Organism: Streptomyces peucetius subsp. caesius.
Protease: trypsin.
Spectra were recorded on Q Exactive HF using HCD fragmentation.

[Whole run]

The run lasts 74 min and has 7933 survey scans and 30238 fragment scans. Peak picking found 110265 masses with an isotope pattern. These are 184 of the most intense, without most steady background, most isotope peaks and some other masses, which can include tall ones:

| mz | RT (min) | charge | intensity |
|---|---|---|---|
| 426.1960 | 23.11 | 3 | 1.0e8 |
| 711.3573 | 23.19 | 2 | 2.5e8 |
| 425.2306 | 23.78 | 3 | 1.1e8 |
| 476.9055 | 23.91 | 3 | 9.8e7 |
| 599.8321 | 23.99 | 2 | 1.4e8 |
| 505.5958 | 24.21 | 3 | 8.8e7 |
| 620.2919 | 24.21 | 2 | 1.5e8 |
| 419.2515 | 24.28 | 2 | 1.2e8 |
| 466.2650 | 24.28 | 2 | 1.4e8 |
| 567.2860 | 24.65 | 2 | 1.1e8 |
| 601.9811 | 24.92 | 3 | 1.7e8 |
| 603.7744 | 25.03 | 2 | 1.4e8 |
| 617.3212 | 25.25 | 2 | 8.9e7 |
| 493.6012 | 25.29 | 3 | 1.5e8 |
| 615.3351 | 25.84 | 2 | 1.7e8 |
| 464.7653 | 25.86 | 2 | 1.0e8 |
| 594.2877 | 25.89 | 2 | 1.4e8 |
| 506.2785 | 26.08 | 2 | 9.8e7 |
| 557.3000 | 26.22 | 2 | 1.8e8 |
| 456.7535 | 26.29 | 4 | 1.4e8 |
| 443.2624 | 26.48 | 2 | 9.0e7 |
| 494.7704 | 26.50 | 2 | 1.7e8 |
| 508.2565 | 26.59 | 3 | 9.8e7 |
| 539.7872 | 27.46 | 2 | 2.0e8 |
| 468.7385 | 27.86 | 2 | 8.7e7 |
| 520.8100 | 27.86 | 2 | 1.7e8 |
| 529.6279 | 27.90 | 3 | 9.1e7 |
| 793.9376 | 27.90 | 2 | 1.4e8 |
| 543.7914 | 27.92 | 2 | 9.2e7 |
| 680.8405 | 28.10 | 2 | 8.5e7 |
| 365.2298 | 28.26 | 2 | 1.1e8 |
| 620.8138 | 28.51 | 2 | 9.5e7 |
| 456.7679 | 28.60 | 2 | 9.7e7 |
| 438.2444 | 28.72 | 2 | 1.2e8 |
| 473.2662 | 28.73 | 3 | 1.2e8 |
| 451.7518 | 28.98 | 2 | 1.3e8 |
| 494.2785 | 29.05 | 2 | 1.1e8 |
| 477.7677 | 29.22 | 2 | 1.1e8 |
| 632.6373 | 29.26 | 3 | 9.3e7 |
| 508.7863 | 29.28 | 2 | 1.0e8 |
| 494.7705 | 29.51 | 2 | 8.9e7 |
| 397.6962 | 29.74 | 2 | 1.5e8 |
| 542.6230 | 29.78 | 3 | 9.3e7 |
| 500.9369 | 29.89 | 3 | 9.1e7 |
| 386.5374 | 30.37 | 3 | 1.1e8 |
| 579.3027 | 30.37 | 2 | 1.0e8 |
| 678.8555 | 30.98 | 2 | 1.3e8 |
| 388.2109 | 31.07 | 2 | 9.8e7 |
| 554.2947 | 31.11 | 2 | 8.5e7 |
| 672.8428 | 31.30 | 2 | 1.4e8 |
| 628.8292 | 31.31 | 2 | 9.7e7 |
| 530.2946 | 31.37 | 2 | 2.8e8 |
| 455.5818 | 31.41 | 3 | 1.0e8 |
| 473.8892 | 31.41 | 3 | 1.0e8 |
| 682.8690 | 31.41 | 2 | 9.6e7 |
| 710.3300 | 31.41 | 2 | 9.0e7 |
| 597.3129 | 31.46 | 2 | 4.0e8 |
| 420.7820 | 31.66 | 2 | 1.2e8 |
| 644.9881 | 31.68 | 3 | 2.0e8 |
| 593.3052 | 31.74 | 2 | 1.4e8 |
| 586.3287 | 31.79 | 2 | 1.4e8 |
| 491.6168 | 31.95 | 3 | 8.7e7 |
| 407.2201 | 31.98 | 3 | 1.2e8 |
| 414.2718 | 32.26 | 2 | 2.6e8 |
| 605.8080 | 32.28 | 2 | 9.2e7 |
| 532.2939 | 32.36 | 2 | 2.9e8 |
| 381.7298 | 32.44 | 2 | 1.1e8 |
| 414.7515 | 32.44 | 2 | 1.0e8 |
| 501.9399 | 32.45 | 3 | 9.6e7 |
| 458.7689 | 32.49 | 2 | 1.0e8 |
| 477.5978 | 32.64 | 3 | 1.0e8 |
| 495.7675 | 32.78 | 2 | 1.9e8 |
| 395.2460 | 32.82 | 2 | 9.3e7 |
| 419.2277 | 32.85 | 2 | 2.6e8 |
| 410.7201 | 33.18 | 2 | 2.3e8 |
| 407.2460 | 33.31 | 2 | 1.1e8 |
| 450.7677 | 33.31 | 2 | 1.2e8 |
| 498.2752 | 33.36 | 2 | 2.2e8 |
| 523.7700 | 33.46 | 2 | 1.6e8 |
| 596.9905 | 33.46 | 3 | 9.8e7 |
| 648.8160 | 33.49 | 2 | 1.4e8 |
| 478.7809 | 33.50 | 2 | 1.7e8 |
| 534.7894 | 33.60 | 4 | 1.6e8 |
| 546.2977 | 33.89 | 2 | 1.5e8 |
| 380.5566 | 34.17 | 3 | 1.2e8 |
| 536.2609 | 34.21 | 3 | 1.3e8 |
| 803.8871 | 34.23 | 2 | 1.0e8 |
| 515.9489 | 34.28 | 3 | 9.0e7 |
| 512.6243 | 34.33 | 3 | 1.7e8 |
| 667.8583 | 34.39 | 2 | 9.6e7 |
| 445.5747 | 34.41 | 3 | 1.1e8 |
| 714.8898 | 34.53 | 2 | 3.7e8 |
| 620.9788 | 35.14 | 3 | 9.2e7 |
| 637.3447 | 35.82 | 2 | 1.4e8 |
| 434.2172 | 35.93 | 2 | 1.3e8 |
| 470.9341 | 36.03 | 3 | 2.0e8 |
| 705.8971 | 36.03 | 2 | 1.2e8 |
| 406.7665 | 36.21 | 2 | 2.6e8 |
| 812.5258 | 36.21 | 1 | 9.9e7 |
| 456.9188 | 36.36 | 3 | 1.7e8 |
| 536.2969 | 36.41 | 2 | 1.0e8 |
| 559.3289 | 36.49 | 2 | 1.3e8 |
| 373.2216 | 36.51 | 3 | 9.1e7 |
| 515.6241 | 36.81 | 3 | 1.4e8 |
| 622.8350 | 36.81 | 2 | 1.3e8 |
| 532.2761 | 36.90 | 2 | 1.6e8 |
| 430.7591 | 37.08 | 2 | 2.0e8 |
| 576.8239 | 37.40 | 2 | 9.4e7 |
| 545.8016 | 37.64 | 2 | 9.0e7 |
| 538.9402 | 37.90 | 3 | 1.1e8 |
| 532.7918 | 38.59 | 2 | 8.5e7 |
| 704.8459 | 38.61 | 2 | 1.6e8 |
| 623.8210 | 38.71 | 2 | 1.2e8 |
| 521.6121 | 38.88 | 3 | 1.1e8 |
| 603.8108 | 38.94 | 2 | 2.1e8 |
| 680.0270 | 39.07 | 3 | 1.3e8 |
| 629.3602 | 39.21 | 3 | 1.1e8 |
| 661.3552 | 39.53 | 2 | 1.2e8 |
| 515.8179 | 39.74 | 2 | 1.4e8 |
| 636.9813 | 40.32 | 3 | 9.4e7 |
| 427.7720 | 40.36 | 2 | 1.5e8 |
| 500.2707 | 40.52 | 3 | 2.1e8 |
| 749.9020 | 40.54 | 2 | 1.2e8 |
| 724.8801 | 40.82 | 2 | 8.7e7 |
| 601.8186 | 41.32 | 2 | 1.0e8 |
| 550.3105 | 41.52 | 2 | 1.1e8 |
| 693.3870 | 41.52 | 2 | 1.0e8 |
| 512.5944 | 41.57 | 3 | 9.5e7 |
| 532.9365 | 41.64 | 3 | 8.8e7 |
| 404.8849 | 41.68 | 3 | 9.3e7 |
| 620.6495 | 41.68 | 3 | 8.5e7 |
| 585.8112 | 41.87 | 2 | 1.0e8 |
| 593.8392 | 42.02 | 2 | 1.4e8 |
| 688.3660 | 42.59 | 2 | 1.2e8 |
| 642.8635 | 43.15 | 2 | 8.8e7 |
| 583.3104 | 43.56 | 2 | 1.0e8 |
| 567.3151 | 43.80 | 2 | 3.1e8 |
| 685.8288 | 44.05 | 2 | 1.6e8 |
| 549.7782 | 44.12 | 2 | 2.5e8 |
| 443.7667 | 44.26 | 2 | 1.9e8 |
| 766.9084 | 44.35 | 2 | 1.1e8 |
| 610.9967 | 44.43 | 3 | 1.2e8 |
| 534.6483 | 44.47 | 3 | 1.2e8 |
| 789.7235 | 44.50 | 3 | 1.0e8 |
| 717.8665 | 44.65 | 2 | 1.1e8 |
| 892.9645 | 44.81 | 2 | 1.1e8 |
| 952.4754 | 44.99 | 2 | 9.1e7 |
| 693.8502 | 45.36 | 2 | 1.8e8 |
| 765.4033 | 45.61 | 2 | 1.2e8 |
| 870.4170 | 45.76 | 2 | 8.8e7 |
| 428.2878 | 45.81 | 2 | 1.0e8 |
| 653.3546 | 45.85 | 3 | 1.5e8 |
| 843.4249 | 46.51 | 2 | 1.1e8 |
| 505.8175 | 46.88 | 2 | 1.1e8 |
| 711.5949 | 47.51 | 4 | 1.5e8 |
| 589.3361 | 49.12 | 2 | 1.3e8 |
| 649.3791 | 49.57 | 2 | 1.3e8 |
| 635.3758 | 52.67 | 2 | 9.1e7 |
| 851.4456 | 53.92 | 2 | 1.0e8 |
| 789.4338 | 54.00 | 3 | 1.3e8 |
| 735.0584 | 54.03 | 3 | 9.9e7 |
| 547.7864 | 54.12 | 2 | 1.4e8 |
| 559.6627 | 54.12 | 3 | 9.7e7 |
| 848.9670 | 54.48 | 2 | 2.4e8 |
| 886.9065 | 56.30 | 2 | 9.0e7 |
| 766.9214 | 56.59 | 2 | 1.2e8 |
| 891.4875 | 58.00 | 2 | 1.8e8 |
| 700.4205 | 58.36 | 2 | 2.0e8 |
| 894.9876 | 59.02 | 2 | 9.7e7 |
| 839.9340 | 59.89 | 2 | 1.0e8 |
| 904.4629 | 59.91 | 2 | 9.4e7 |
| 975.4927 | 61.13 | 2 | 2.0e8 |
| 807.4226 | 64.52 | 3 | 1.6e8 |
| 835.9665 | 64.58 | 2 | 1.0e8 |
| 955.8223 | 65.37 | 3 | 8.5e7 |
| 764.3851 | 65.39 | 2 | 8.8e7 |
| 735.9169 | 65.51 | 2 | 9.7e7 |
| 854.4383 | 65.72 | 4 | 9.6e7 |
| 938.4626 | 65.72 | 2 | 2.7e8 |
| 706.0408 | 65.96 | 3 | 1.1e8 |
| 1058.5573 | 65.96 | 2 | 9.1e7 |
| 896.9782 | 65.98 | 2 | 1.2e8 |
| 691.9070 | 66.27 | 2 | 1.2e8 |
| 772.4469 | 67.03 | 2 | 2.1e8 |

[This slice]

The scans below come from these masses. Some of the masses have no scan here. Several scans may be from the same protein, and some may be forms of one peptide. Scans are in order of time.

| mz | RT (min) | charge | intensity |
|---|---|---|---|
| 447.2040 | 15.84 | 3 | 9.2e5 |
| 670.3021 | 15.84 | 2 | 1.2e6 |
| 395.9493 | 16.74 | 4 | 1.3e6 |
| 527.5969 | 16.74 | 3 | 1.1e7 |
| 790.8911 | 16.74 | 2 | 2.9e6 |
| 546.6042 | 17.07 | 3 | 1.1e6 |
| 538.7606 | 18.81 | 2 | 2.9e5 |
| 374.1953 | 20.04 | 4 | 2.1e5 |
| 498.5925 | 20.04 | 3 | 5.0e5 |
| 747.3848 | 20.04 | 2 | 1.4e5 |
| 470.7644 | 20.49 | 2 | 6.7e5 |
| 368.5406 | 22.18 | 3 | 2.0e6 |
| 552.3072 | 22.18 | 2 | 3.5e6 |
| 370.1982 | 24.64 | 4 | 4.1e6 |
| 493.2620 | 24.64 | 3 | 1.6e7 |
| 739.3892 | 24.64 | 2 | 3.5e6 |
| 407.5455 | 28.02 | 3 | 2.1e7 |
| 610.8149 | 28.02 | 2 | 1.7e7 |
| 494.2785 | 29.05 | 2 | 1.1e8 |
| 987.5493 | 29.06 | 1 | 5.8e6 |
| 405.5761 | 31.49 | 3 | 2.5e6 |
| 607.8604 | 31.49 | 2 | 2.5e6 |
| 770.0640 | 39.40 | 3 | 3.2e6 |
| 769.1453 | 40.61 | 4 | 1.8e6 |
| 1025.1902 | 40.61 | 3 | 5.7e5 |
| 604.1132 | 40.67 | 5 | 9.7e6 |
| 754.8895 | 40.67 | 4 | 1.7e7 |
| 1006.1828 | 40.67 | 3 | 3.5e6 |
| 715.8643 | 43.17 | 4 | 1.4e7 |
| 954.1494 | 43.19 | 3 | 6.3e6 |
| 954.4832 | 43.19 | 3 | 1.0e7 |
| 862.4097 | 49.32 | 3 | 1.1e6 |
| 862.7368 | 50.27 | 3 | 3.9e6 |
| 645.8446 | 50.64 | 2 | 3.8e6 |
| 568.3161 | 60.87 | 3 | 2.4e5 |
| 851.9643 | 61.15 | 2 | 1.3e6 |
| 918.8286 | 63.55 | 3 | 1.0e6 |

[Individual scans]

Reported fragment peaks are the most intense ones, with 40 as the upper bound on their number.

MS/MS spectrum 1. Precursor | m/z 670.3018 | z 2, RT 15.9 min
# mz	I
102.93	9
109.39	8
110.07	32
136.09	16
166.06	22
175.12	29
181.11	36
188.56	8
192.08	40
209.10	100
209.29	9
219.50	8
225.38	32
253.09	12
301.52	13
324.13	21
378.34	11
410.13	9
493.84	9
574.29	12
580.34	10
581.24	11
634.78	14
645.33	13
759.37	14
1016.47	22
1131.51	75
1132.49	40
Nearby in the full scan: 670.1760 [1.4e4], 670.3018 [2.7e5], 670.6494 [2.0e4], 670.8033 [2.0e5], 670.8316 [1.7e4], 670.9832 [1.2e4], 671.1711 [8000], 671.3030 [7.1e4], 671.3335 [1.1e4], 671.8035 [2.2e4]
Suggested sequence: AHDEQNAAGVGDR
ID confidence: 99%
Fragment ions: H immonium 110.07, y1 175.12, a2 181.11, b2 209.10, int(HD) 253.09, b3 324.13, y12^2 634.78, y7 645.33, y8 759.37, y10 1016.47, y11 1131.51

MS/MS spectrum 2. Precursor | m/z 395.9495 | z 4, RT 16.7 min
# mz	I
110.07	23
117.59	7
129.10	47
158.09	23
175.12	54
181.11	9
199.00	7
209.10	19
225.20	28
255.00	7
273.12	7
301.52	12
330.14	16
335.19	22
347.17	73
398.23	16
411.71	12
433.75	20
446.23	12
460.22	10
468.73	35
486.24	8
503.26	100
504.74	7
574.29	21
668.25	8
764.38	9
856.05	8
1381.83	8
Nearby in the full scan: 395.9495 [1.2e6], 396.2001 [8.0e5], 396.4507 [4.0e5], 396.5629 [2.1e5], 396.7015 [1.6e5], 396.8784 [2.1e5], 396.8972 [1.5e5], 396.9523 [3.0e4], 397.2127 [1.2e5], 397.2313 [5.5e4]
Suggested sequence: LKAHDEQNAAGVGDR
ID confidence: 98%
Fragment ions: H immonium 110.07, y1-NH3 158.09, y1 175.12, int(AH-CO) 181.11, int(AH) 209.10, y2-NH3 273.12, y3-NH3 330.14, y3 347.17, b7^2 411.71, b8-NH3^2 460.22, b8^2 468.73, y5 503.26, y6 574.29

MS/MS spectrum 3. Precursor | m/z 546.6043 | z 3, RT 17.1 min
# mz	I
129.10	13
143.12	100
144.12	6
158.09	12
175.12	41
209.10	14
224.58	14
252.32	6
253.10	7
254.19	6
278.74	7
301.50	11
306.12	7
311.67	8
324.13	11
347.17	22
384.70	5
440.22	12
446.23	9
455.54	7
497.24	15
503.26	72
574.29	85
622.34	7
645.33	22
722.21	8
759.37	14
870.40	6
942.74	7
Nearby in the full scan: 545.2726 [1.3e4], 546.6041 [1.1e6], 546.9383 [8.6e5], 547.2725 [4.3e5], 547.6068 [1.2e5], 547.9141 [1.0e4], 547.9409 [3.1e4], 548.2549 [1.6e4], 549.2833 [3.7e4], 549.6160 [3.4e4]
Compared with scan 2, this peptide measures about 57.02 Da heavier. The peaks in common include scan 2's y1, y3, y5 and y6. Shifted by that mass, divided by the ion's charge: scan 2's b7^2 to 440.22, b8^2 to 497.24.
Suggested sequence: [Carbamidomethyl]-LKAHDEQNAAGVGDR
ID confidence: 60%
Other contenders: LK[Carbamidomethyl]AHDEQNAAGVGDR (5%); LKAH[Carbamidomethyl]DEQNAAGVGDR (5%)
These differ only in where the modification sits.
Fragment ions (first sequence): a1 143.12, a1+i 144.12, y1-NH3 158.09, y1 175.12, int(AH) 209.10, int(HD) 253.10, b5^2 311.67, int(AHD) 324.13, y3 347.17, b7^2 440.22, y4 446.23, b8^2 497.24, y5 503.26, y6 574.29, b5 622.34, y7 645.33, y8 759.37, y9-NH3 870.40

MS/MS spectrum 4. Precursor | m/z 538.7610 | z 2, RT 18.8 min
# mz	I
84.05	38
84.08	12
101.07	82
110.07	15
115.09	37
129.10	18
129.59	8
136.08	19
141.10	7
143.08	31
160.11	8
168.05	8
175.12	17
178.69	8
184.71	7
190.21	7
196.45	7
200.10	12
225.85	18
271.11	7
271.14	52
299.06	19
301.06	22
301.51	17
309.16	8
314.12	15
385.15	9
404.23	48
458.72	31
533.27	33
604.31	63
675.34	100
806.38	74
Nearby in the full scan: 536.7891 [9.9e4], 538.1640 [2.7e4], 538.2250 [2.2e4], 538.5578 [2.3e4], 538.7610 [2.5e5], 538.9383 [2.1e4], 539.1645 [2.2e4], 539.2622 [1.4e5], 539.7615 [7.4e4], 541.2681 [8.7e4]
Suggested sequence: AAQMAAESAAR
ID confidence: 99%
Fragment ions: E-H2O immonium 84.05, Q immonium 101.07, a2 115.09, b2 143.08, y1 175.12, int(AQ) 200.10, b3 271.14, b4-NH3 385.15, y4 404.23, y9-H2O^2 458.72, y5 533.27, y6 604.31, y7 675.34, y8 806.38

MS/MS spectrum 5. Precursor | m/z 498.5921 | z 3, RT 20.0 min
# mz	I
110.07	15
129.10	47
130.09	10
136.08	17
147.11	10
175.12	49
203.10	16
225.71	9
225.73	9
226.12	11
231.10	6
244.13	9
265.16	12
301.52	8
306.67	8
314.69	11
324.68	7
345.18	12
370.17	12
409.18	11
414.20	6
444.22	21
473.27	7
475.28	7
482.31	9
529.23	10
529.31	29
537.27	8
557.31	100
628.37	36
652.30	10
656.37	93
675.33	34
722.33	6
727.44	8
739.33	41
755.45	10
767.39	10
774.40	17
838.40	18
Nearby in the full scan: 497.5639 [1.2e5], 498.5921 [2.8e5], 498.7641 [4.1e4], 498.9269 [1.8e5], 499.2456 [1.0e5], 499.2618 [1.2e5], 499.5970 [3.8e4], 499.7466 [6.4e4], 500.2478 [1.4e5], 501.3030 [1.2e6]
Suggested sequence: TREGLVVSDKM[Oxidation]DK
ID confidence: 99%
Fragment ions: y1-H2O 129.10, y1-NH3 130.09, y1 147.11, y2-H2O 244.13, y3-CH4SO 345.18, y6^2 370.17, y3 409.18, b4 444.22, y4-CH4SO 473.27, a5 529.31, y4 537.27, b5 557.31, y5 652.30, b6 656.37, y6-CH4SO 675.33, y6 739.33, b7 755.45, y7-CH4SO 774.40, y7 838.40

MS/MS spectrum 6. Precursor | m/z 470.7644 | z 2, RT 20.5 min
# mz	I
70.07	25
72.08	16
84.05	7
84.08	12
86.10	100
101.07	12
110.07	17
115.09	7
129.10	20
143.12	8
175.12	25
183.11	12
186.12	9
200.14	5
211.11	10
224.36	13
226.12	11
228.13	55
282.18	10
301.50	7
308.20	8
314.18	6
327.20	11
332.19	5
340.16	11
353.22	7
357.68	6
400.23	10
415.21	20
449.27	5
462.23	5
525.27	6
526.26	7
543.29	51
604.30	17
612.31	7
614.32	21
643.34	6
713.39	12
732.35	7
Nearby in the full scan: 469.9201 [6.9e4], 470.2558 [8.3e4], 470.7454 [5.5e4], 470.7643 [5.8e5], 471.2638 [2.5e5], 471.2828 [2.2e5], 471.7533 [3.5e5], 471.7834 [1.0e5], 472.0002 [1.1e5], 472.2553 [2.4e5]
Suggested sequence: INVAPNQGK
ID confidence: 99%
Fragment ions: P immonium 70.07, V immonium 72.08, Q-NH3 immonium 84.05, K-NH3 immonium 84.08, L/I immonium 86.10, Q immonium 101.07, y1-H2O 129.10, y2-H2O 186.12, a2 200.14, b2-NH3 211.11, b2 228.13, y3-H2O 314.18, b3 327.20, y3 332.19, int(PNQ) 340.16, y5-NH3 526.26, y5 543.29, y6 614.32, y7 713.39

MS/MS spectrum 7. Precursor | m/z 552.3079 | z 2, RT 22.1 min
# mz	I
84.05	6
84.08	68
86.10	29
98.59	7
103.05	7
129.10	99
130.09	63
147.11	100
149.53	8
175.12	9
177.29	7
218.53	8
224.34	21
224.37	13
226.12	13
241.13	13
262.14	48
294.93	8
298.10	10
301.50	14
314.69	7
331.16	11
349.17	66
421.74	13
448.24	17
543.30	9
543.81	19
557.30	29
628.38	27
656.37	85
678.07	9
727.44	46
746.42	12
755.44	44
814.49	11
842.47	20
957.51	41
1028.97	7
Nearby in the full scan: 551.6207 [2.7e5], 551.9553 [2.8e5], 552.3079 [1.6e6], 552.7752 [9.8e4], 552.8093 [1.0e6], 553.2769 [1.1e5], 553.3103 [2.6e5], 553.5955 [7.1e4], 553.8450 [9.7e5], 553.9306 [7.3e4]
Against scan 5, the neutral mass is about 390.15 Da lighter. The peaks in common include that scan's b5, b6, b7 and y1. Shifted by that mass: that scan's y6 to 349.17 (y3 here), y7 to 448.24 (y4 here).
Suggested sequence: TREGLVVSDK
ID confidence: 99%
Fragment ions: E-H2O immonium 84.05, K-NH3 immonium 84.08, L/I immonium 86.10, y1-H2O 129.10, y1-NH3 130.09, y1 147.11, b2-NH3 241.13, y2 262.14, y3-H2O 331.16, y3 349.17, b8^2 421.74, y4 448.24, p-H2O^2 543.30, b5 557.30, a6 628.38, b6 656.37, a7 727.44, b7 755.44, b8 842.47

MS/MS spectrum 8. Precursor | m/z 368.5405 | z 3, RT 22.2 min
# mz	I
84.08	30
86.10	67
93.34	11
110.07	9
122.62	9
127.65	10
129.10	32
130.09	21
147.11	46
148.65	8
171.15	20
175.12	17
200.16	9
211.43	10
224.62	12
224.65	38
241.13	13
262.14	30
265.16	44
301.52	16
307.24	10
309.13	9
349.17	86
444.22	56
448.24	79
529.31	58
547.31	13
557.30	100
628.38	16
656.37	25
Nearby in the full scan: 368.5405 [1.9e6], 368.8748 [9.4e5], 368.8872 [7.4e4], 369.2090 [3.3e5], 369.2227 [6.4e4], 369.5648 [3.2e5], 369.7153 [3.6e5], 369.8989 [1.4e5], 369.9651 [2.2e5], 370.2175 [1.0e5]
The same neutral mass as scan 7, in a different charge state and at about the same time. The peaks in common include that scan's b5, b6, y1, y2, y3 and y4.
Suggested sequence: TREGLVVSDK
ID confidence: 99%
Fragment ions: K-NH3 immonium 84.08, L/I immonium 86.10, y1-H2O 129.10, y1-NH3 130.09, y1 147.11, y4^2 224.62, b2-NH3 241.13, y2 262.14, y3 349.17, b4 444.22, y4 448.24, y5-H2O 529.31, y5 547.31, b5 557.30, a6 628.38, b6 656.37

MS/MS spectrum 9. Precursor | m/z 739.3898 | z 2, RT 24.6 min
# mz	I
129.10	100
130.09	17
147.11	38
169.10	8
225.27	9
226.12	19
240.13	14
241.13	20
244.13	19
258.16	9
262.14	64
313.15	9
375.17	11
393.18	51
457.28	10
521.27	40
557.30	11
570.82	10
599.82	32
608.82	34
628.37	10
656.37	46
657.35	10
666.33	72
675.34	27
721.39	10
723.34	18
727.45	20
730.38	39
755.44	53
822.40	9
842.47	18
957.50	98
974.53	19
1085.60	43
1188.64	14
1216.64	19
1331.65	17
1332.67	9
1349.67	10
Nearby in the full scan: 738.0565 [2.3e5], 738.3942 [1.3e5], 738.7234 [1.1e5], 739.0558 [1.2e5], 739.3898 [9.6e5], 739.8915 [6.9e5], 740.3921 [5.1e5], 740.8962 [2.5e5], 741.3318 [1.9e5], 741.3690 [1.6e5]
Against scan 5, this peptide measures about 15.99 Da lighter. The peaks in common include scan 5's b5, b6, b7 and y1. Moved by the same mass: that scan's y3 to 393.18, y4 to 521.27, y6 to 723.34, y7 to 822.40.
Suggested sequence: TREGLVVSDKMDK
ID confidence: 99%
Fragment ions: y1-H2O 129.10, y1-NH3 130.09, y1 147.11, b2-NH3 241.13, y2-H2O 244.13, b2 258.16, y2 262.14, y3-H2O 375.17, y3 393.18, y4 521.27, b5 557.30, b11-H2O^2 599.82, b11^2 608.82, a6 628.37, b6 656.37, b12^2 666.33, y6 723.34, a7 727.45, p-H2O^2 730.38, b7 755.44, y7 822.40, b8 842.47, b9 957.50, b10 1085.60, a11 1188.64, b11 1216.64, b12 1331.65

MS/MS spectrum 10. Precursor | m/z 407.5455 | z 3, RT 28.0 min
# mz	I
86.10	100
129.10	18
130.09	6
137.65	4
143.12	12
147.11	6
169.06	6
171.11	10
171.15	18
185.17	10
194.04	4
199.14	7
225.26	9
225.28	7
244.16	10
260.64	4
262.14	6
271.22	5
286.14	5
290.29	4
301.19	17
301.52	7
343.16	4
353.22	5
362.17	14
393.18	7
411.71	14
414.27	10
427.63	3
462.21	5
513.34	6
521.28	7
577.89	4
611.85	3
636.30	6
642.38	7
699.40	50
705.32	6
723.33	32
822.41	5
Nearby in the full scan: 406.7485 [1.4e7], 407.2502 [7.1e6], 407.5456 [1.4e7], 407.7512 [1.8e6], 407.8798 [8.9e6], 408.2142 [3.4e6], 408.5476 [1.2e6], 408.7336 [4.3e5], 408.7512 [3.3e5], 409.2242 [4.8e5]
Compared with scan 9, this peptide measures about 257.15 Da lighter. Shared peaks include scan 9's y1, y2, y3, y4 and y6.
Suggested sequence: EGLVVSDKMDK
ID confidence: 99%
Fragment ions: L/I immonium 86.10, y1-H2O 129.10, y1-NH3 130.09, y1 147.11, b2-H2O 169.06, int(VV-CO) 171.15, int(VV) 199.14, y2 262.14, y6^2 362.17, y3 393.18, y7^2 411.71, int(SDKM) 462.21, y4 521.28, y5 636.30, y6-H2O 705.32, y6 723.33
Probably mixed in: IGEVIGPK, charge 2, m/z 406.75; its peaks: b2 171.11, y2 244.16, y3 301.19, y4 414.27, y6 642.38, y7 699.40

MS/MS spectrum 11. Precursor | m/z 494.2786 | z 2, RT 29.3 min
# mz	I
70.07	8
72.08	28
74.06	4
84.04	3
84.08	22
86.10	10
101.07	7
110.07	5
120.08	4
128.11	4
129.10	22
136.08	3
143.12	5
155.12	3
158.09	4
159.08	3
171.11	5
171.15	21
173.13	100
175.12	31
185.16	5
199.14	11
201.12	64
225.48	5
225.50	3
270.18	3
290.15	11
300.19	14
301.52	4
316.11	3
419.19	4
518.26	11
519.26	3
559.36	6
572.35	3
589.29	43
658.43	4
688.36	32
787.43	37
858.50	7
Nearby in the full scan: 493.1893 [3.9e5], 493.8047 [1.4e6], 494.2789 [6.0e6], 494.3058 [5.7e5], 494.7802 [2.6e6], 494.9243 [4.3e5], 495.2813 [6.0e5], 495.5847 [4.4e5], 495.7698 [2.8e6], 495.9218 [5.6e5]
Suggested sequence: TVVVAVEDR
ID confidence: 99%
Fragment ions: V immonium 72.08, a1 74.06, E-H2O immonium 84.04, int(VA-CO) 143.12, y1-NH3 158.09, int(VA) 171.11, int(VV-CO) 171.15, a2 173.13, y1 175.12, int(VV) 199.14, b2 201.12, int(VVA) 270.18, y2 290.15, b3 300.19, y3 419.19, y4 518.26, y5 589.29, y6 688.36, y7 787.43

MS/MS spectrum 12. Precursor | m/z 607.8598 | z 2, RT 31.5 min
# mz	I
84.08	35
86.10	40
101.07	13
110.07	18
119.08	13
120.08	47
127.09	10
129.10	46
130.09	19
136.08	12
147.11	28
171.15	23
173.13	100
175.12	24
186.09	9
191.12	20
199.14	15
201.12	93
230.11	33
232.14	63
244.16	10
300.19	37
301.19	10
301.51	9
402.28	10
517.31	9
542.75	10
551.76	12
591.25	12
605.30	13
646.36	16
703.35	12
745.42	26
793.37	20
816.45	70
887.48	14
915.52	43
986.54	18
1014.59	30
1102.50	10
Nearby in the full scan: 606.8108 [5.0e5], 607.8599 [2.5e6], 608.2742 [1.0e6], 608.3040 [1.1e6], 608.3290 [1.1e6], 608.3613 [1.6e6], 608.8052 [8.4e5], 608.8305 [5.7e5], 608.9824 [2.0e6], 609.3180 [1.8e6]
Compared with scan 11, this peptide measures about 227.16 Da heavier. Shared peaks include scan 11's b2 and b3. Shifted by that mass: scan 11's y1 to 402.28 (y3 here), y2 to 517.31 (y4 here), y3 to 646.36 (y5 here), y4 to 745.42 (y6 here), y5 to 816.45 (y7 here).
Suggested sequence: TVVVAVEDRVK
ID confidence: 99%
Fragment ions: K-NH3 immonium 84.08, y1-H2O 129.10, y1-NH3 130.09, y1 147.11, int(VV-CO) 171.15, a2 173.13, int(VV) 199.14, b2 201.12, b3 300.19, y3 402.28, y4 517.31, y5 646.36, y6 745.42, y7 816.45, y8 915.52, y9 1014.59

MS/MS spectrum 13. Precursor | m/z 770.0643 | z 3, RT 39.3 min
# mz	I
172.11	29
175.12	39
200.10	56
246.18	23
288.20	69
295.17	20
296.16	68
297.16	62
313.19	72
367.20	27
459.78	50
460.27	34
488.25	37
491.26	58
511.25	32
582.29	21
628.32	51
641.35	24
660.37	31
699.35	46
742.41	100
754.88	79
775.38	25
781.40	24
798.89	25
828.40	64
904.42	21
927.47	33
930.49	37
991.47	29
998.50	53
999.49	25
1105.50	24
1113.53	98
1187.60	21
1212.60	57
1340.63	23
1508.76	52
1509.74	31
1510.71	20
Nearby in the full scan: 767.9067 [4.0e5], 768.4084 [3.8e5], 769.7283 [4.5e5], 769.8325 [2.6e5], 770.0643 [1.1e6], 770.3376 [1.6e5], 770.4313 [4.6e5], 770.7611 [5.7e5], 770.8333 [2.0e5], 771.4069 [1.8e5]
Suggested sequence: QALASAGLSPAQVDAVEAHGTGTR at M+1
ID confidence: 98%
Fragment ions: a2 172.11, y1 175.12, b2 200.10, b3-H2O 295.17, b3-NH3 296.16, int(PAQ) 297.16, b3 313.19, b4-NH3 367.20, y5 491.26, int(PAQVD) 511.25, b7-NH3 582.29, y6 628.32, y7 699.35, y15^2 754.88, y8 828.40, y9 927.47, y10 998.50, y11 1113.53, y12 1212.60, y15 1508.76

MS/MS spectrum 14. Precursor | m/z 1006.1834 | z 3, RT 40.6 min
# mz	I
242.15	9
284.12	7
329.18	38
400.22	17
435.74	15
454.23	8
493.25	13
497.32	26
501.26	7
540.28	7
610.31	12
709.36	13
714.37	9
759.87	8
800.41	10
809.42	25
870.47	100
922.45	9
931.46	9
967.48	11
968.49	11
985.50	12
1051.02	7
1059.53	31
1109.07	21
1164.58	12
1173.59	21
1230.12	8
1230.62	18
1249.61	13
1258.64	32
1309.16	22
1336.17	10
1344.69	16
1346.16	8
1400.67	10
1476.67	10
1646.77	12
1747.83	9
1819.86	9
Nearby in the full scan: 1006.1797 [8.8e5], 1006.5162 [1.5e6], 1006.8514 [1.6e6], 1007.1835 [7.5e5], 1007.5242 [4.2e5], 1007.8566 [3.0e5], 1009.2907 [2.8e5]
Suggested sequence: SLQATGLEVGSIQDVTPTPHN[Deamidated]GC[Carbamidomethyl]RPPKR
ID confidence: 99%
Fragment ions: int(LQ) 242.15, b3 329.18, b4 400.22, y7^2 435.74, y8^2 493.25, y4 497.32, b5 501.26, b6-H2O 540.28, y10^2 610.31, y12^2 709.36, y13^2 759.87, b8 800.41, y14^2 809.42, y7 870.47, y16-NH3^2 922.45, y8 985.50, y19-NH3^2 1051.02, y19^2 1059.53, y20^2 1109.07, y21-H2O^2 1164.58, y21^2 1173.59, y22^2 1230.12, y22^2+i 1230.62, y23^2 1258.64, y25-NH3^2 1336.17, y25^2 1344.69, y12-NH3 1400.67

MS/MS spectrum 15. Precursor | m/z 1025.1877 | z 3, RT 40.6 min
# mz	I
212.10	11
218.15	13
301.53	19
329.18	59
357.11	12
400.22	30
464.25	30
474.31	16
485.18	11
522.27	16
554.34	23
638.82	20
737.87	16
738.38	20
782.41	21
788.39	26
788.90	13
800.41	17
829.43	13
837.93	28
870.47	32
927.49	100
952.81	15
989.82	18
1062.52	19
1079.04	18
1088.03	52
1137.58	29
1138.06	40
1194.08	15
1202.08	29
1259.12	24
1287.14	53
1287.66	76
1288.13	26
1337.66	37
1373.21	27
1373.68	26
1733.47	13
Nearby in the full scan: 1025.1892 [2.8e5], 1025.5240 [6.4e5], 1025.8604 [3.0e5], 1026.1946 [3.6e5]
Suggested sequence: SLQATGLEVGSIQDVTPTPHNGC[Carbamidomethyl]RPPK[Carboxymethyl]R
ID confidence: 30%
Fragment ions: b3 329.18, b4 400.22, y10^2 638.82, y12^2 737.87, y12^2+i 738.38, b8-H2O 782.41, y13^2 788.39, b8 800.41, y14-NH3^2 829.43, y14^2 837.93, y19-H2O^2 1079.04, y19^2 1088.03, y20^2 1137.58, y21^2 1202.08, y23^2 1287.14, y24^2 1337.66, y25^2 1373.21

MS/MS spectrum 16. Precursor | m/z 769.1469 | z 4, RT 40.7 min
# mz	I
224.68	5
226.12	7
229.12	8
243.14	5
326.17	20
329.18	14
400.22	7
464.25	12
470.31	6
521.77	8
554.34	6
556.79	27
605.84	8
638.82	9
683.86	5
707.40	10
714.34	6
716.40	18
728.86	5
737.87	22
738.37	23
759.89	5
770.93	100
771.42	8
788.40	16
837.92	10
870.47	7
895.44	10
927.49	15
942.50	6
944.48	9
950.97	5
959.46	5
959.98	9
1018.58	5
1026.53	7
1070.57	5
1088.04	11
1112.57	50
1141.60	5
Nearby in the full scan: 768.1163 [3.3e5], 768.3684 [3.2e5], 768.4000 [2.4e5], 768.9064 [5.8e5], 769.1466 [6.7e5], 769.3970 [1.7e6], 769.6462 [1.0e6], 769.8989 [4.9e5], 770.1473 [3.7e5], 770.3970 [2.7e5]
Suggested sequence: SLQATGLEVGSIQDVTPTPHNGC[Carbamidomethyl]RPPK[Carboxymethyl]R
ID confidence: 35%
Fragment ions: b3 329.18, b4 400.22, y8^2 521.77, y10^2 638.82, y12-H2O^2 728.86, y12^2 737.87, y12^2+i 738.37, y13^2 788.40, y14^2 837.92, y15^2 895.44, y16-NH3^2 950.97, y16^2 959.46, b11-NH3 1026.53, y19^2 1088.04

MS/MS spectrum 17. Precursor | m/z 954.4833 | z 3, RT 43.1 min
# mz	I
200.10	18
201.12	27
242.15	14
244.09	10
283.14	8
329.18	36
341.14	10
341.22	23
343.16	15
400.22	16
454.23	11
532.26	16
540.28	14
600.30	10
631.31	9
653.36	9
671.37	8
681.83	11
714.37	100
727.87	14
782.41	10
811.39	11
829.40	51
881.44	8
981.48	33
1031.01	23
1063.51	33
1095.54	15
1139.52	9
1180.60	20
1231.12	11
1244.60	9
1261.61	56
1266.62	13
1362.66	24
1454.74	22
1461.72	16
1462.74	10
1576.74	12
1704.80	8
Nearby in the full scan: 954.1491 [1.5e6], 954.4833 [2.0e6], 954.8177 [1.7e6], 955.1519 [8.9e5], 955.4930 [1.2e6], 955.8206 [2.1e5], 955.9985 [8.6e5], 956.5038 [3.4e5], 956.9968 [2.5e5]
Suggested sequence: SLQATGLEVGSIQDVTPTPHN[Deamidated]GC[Carbamidomethyl]RPPK at M+1
ID confidence: 90%
Fragment ions: int(QA) 200.10, b2 201.12, int(LQ) 242.15, int(QD) 244.09, b3 329.18, y3 341.22, int(QDV) 343.16, b4 400.22, y9^2 532.26, b6-H2O 540.28, y11^2 631.31, b7-H2O 653.36, b7 671.37, y12^2 681.83, y6 714.37, b8-H2O 782.41, y7 829.40, y18^2 981.48, y19^2 1031.01, y9 1063.51, y20^2 1095.54, y22^2 1180.60, y23^2 1231.12, y11 1261.61, y24^2 1266.62, y12 1362.66, y13 1461.72, y14 1576.74, y15 1704.80

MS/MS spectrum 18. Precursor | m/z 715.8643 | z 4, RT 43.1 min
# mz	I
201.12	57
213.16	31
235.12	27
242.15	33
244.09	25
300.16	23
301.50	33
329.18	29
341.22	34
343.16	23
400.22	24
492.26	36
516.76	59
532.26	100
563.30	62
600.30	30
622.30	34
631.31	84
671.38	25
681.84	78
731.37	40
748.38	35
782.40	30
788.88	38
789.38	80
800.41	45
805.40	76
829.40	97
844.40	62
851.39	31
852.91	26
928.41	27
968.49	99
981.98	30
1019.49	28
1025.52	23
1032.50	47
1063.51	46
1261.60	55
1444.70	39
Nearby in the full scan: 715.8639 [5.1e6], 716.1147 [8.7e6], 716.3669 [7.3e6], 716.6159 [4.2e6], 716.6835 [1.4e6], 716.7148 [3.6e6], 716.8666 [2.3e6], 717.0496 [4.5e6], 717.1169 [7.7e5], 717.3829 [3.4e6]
Against scan 14, this peptide measures about 156.10 Da lighter. Recurring here: scan 14's b3, b4 and b8. Moved by the same mass, divided by the ion's charge: scan 14's y4 to 341.22 (y3 here), y8 to 829.40 (y7 here), y10^2 to 532.26 (y9^2 here), y12^2 to 631.31 (y11^2 here), y13^2 to 681.84 (y12^2 here).
Suggested sequence: SLQATGLEVGSIQDVTPTPHN[Deamidated]GC[Carbamidomethyl]RPPK
ID confidence: 95%
Fragment ions: b2 201.12, int(PH) 235.12, int(LQ) 242.15, int(QD) 244.09, int(GLE) 300.16, b3 329.18, y3 341.22, int(QDV) 343.16, b4 400.22, y9^2 532.26, y11-H2O^2 622.30, y11^2 631.31, b7 671.38, y12^2 681.84, y13^2 731.37, b8-H2O 782.40, y14^2 788.88, b8 800.41, y7 829.40, y15-NH3^2 844.40, y15^2 852.91, b11-H2O 1025.52, y9 1063.51, y11 1261.60, y13-NH3 1444.70

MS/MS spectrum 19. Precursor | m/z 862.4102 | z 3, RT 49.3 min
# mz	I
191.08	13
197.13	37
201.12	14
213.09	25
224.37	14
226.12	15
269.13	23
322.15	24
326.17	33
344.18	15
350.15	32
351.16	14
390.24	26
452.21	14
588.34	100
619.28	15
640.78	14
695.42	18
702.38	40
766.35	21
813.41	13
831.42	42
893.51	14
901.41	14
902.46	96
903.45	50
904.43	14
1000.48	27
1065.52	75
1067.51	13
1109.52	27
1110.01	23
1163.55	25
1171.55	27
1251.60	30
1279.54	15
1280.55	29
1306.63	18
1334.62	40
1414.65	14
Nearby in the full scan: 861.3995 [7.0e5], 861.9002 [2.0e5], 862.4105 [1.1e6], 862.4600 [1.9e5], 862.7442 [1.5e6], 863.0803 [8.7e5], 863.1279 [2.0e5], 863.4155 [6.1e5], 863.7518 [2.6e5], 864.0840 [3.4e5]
Suggested sequence: GNPVFDDRNGVYWYAENPTGSVK
ID confidence: 99%
Fragment ions: int(PV) 197.13, b3 269.13, int(YW-CO) 322.15, int(YW) 350.15, y4 390.24, y6 588.34, y7 702.38, y8-H2O 813.41, y8 831.42, b8 901.41, y9 902.46, y10 1065.52, y19^2 1109.52, b11 1171.55, y11 1251.60, b12 1334.62, y12 1414.65

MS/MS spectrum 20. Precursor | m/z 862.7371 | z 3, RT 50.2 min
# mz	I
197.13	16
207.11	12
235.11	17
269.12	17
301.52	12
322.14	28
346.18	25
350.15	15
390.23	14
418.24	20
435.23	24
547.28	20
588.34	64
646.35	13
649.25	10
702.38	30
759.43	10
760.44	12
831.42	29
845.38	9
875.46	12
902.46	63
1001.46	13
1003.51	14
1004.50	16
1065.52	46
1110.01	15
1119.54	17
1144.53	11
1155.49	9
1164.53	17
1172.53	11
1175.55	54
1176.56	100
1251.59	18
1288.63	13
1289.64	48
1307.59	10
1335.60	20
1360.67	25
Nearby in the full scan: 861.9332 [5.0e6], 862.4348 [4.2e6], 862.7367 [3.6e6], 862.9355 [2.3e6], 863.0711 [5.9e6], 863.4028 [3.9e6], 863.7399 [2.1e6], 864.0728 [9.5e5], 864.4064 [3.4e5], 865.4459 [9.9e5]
Compared with scan 19, this peptide measures about 0.98 Da heavier. Recurring here: scan 19's b3, y4, y6, y7, y8, y9 and y10. Moved by the same mass, divided by the ion's charge: scan 19's b11 to 1172.53, b12 to 1335.60, y19^2 to 1110.01.
Suggested sequence: GNPVFDDRN[Deamidated]GVYWYAENPTGSVK
ID confidence: 80%
Fragment ions: b3 269.12, y4 390.23, y6 588.34, y7 702.38, y8 831.42, y9 902.46, y10 1065.52, y19^2 1110.01, a11 1144.53, b11 1172.53, b12 1335.60

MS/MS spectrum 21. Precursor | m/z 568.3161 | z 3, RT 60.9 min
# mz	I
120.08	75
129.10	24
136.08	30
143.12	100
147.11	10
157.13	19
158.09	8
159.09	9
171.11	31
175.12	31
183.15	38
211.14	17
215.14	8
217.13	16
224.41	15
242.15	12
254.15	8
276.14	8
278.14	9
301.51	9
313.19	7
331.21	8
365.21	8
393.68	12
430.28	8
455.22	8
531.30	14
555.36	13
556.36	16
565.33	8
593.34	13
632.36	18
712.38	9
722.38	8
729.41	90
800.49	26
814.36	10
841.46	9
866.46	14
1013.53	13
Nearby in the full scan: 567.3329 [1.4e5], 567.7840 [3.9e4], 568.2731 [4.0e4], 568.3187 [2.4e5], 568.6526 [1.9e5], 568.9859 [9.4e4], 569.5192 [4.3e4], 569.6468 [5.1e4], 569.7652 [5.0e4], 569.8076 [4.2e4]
Suggested sequence: ALPPGSIITMEYVVGR
ID confidence: 90%
Fragment ions: Y immonium 136.08, a2 157.13, y1-NH3 158.09, y1 175.12, y3 331.21, y4 430.28, y5 593.34, y6 722.38

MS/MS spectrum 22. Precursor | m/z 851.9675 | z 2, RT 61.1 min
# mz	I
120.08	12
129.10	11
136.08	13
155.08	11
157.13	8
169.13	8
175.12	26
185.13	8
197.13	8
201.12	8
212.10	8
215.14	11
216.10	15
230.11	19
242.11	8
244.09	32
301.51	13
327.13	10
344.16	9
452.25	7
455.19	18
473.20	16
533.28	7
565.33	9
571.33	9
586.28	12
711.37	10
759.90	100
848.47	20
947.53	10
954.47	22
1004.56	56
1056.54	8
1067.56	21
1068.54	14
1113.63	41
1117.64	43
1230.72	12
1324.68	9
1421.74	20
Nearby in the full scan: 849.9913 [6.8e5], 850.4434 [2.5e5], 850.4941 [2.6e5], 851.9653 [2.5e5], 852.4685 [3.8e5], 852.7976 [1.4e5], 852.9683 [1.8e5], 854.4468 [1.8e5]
Suggested sequence: ALPPGSIITMEYVVGR
ID confidence: 90%
Fragment ions: Y immonium 136.08, a2 157.13, y1 175.12, b2 185.13, int(PGS) 242.11, int(PPGSI) 452.25, y13^2 711.37, y14^2 759.90, y8 954.47, y9 1067.56, y12 1324.68, y13 1421.74

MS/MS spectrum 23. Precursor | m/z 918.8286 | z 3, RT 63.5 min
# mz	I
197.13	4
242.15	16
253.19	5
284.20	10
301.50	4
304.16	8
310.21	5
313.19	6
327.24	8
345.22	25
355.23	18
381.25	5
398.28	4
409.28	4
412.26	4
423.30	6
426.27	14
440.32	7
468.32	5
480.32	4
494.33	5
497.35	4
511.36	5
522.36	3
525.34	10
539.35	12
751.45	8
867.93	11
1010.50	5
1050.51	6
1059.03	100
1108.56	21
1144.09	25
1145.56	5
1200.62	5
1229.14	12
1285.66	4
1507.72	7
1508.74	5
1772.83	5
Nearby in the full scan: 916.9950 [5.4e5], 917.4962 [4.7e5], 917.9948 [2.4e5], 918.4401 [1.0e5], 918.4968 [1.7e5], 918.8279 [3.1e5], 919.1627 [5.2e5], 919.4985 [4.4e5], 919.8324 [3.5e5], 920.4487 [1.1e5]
Suggested sequence: ALLGLAVPGVEARPC[Carbamidomethyl]GSAGLEYLDVAR
ID confidence: 90%
Fragment ions: int(VP) 197.13, int(GLA) 242.15, int(LLG) 284.20, a4 327.24, y3 345.22, b4 355.23, int(LAVP) 381.25, a5 440.32, b5 468.32, a6 511.36, b6 539.35, y16^2 867.93, y19^2 1010.50, y20-NH3^2 1050.51, y20^2 1059.03, y21^2 1108.56, y22^2 1144.09, y23^2 1200.62, y24^2 1229.14, y25^2 1285.66, y14 1507.72

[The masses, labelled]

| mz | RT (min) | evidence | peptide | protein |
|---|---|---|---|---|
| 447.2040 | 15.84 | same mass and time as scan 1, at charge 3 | AHDEQNAAGVGDR | rpsQ |
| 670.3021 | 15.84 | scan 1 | AHDEQNAAGVGDR | rpsQ |
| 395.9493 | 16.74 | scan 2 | LKAHDEQNAAGVGDR | rpsQ |
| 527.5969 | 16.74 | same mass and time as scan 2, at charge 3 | LKAHDEQNAAGVGDR | rpsQ |
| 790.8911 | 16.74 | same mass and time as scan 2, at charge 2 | LKAHDEQNAAGVGDR | rpsQ |
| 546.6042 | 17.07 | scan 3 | [Carbamidomethyl]-LKAHDEQNAAGVGDR (uncertain) | rpsQ, if the peptide is right |
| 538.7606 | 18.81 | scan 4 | AAQMAAESAAR | rpsK |
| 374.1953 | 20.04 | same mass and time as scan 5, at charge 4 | TREGLVVSDKM[Oxidation]DK | rpsQ |
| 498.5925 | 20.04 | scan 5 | TREGLVVSDKM[Oxidation]DK | rpsQ |
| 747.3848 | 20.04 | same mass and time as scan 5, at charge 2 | TREGLVVSDKM[Oxidation]DK | rpsQ |
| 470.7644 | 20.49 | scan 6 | INVAPNQGK | - |
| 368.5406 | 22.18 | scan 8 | TREGLVVSDK | rpsQ |
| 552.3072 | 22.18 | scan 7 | TREGLVVSDK | rpsQ |
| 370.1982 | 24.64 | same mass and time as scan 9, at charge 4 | TREGLVVSDKMDK | rpsQ |
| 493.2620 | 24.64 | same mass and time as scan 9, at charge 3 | TREGLVVSDKMDK | rpsQ |
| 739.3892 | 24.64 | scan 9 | TREGLVVSDKMDK | rpsQ |
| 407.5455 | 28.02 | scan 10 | EGLVVSDKMDK | rpsQ |
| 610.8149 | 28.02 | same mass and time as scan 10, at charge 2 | EGLVVSDKMDK | rpsQ |
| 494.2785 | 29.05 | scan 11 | TVVVAVEDR | rpsQ |
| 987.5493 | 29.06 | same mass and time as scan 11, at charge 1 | TVVVAVEDR | rpsQ |
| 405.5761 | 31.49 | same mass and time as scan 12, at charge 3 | TVVVAVEDRVK | rpsQ |
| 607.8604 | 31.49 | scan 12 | TVVVAVEDRVK | rpsQ |
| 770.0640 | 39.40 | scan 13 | QALASAGLSPAQVDAVEAHGTGTR at M+1 | - |
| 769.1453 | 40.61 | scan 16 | SLQATGLEVGSIQDVTPTPHNGC[Carbamidomethyl]RPPK[Carboxymethyl]R (only a guess) | rpsK, if the peptide is right |
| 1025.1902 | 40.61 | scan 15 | SLQATGLEVGSIQDVTPTPHNGC[Carbamidomethyl]RPPK[Carboxymethyl]R (only a guess) | rpsK, if the peptide is right |
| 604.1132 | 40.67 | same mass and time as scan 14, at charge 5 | SLQATGLEVGSIQDVTPTPHN[Deamidated]GC[Carbamidomethyl]RPPKR | rpsK |
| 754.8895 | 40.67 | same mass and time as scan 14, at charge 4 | SLQATGLEVGSIQDVTPTPHN[Deamidated]GC[Carbamidomethyl]RPPKR | rpsK |
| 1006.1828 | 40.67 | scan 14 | SLQATGLEVGSIQDVTPTPHN[Deamidated]GC[Carbamidomethyl]RPPKR | rpsK |
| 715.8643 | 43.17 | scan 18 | SLQATGLEVGSIQDVTPTPHN[Deamidated]GC[Carbamidomethyl]RPPK | rpsK |
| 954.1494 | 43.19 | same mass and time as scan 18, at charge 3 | SLQATGLEVGSIQDVTPTPHN[Deamidated]GC[Carbamidomethyl]RPPK | rpsK |
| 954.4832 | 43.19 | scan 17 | SLQATGLEVGSIQDVTPTPHN[Deamidated]GC[Carbamidomethyl]RPPK at M+1 | rpsK |
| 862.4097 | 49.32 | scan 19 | GNPVFDDRNGVYWYAENPTGSVK | - |
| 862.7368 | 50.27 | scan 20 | GNPVFDDRN[Deamidated]GVYWYAENPTGSVK (uncertain) | - |
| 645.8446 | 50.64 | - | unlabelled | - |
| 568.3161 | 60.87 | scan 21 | ALPPGSIITMEYVVGR | - |
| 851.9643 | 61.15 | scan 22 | ALPPGSIITMEYVVGR | - |
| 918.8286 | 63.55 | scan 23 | ALLGLAVPGVEARPC[Carbamidomethyl]GSAGLEYLDVAR | - |

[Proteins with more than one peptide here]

- Scans 1, 2, 5, 7, 8, 9, 10, 11 and 12: 7 peptides of Small ribosomal subunit protein uS17 (rpsQ, A0ABY6ID45). These scans cover residues 18-41 and 55-69 of its 94 residues. Scan 3 may belong here too.
- Scans 4, 14, 17 and 18: 3 peptides of Small ribosomal subunit protein uS11 (rpsK, A0ABY6ICE3). These scans cover residues 67-77 and 104-131 of its 134 residues. Scans 15 and 16 may belong here too.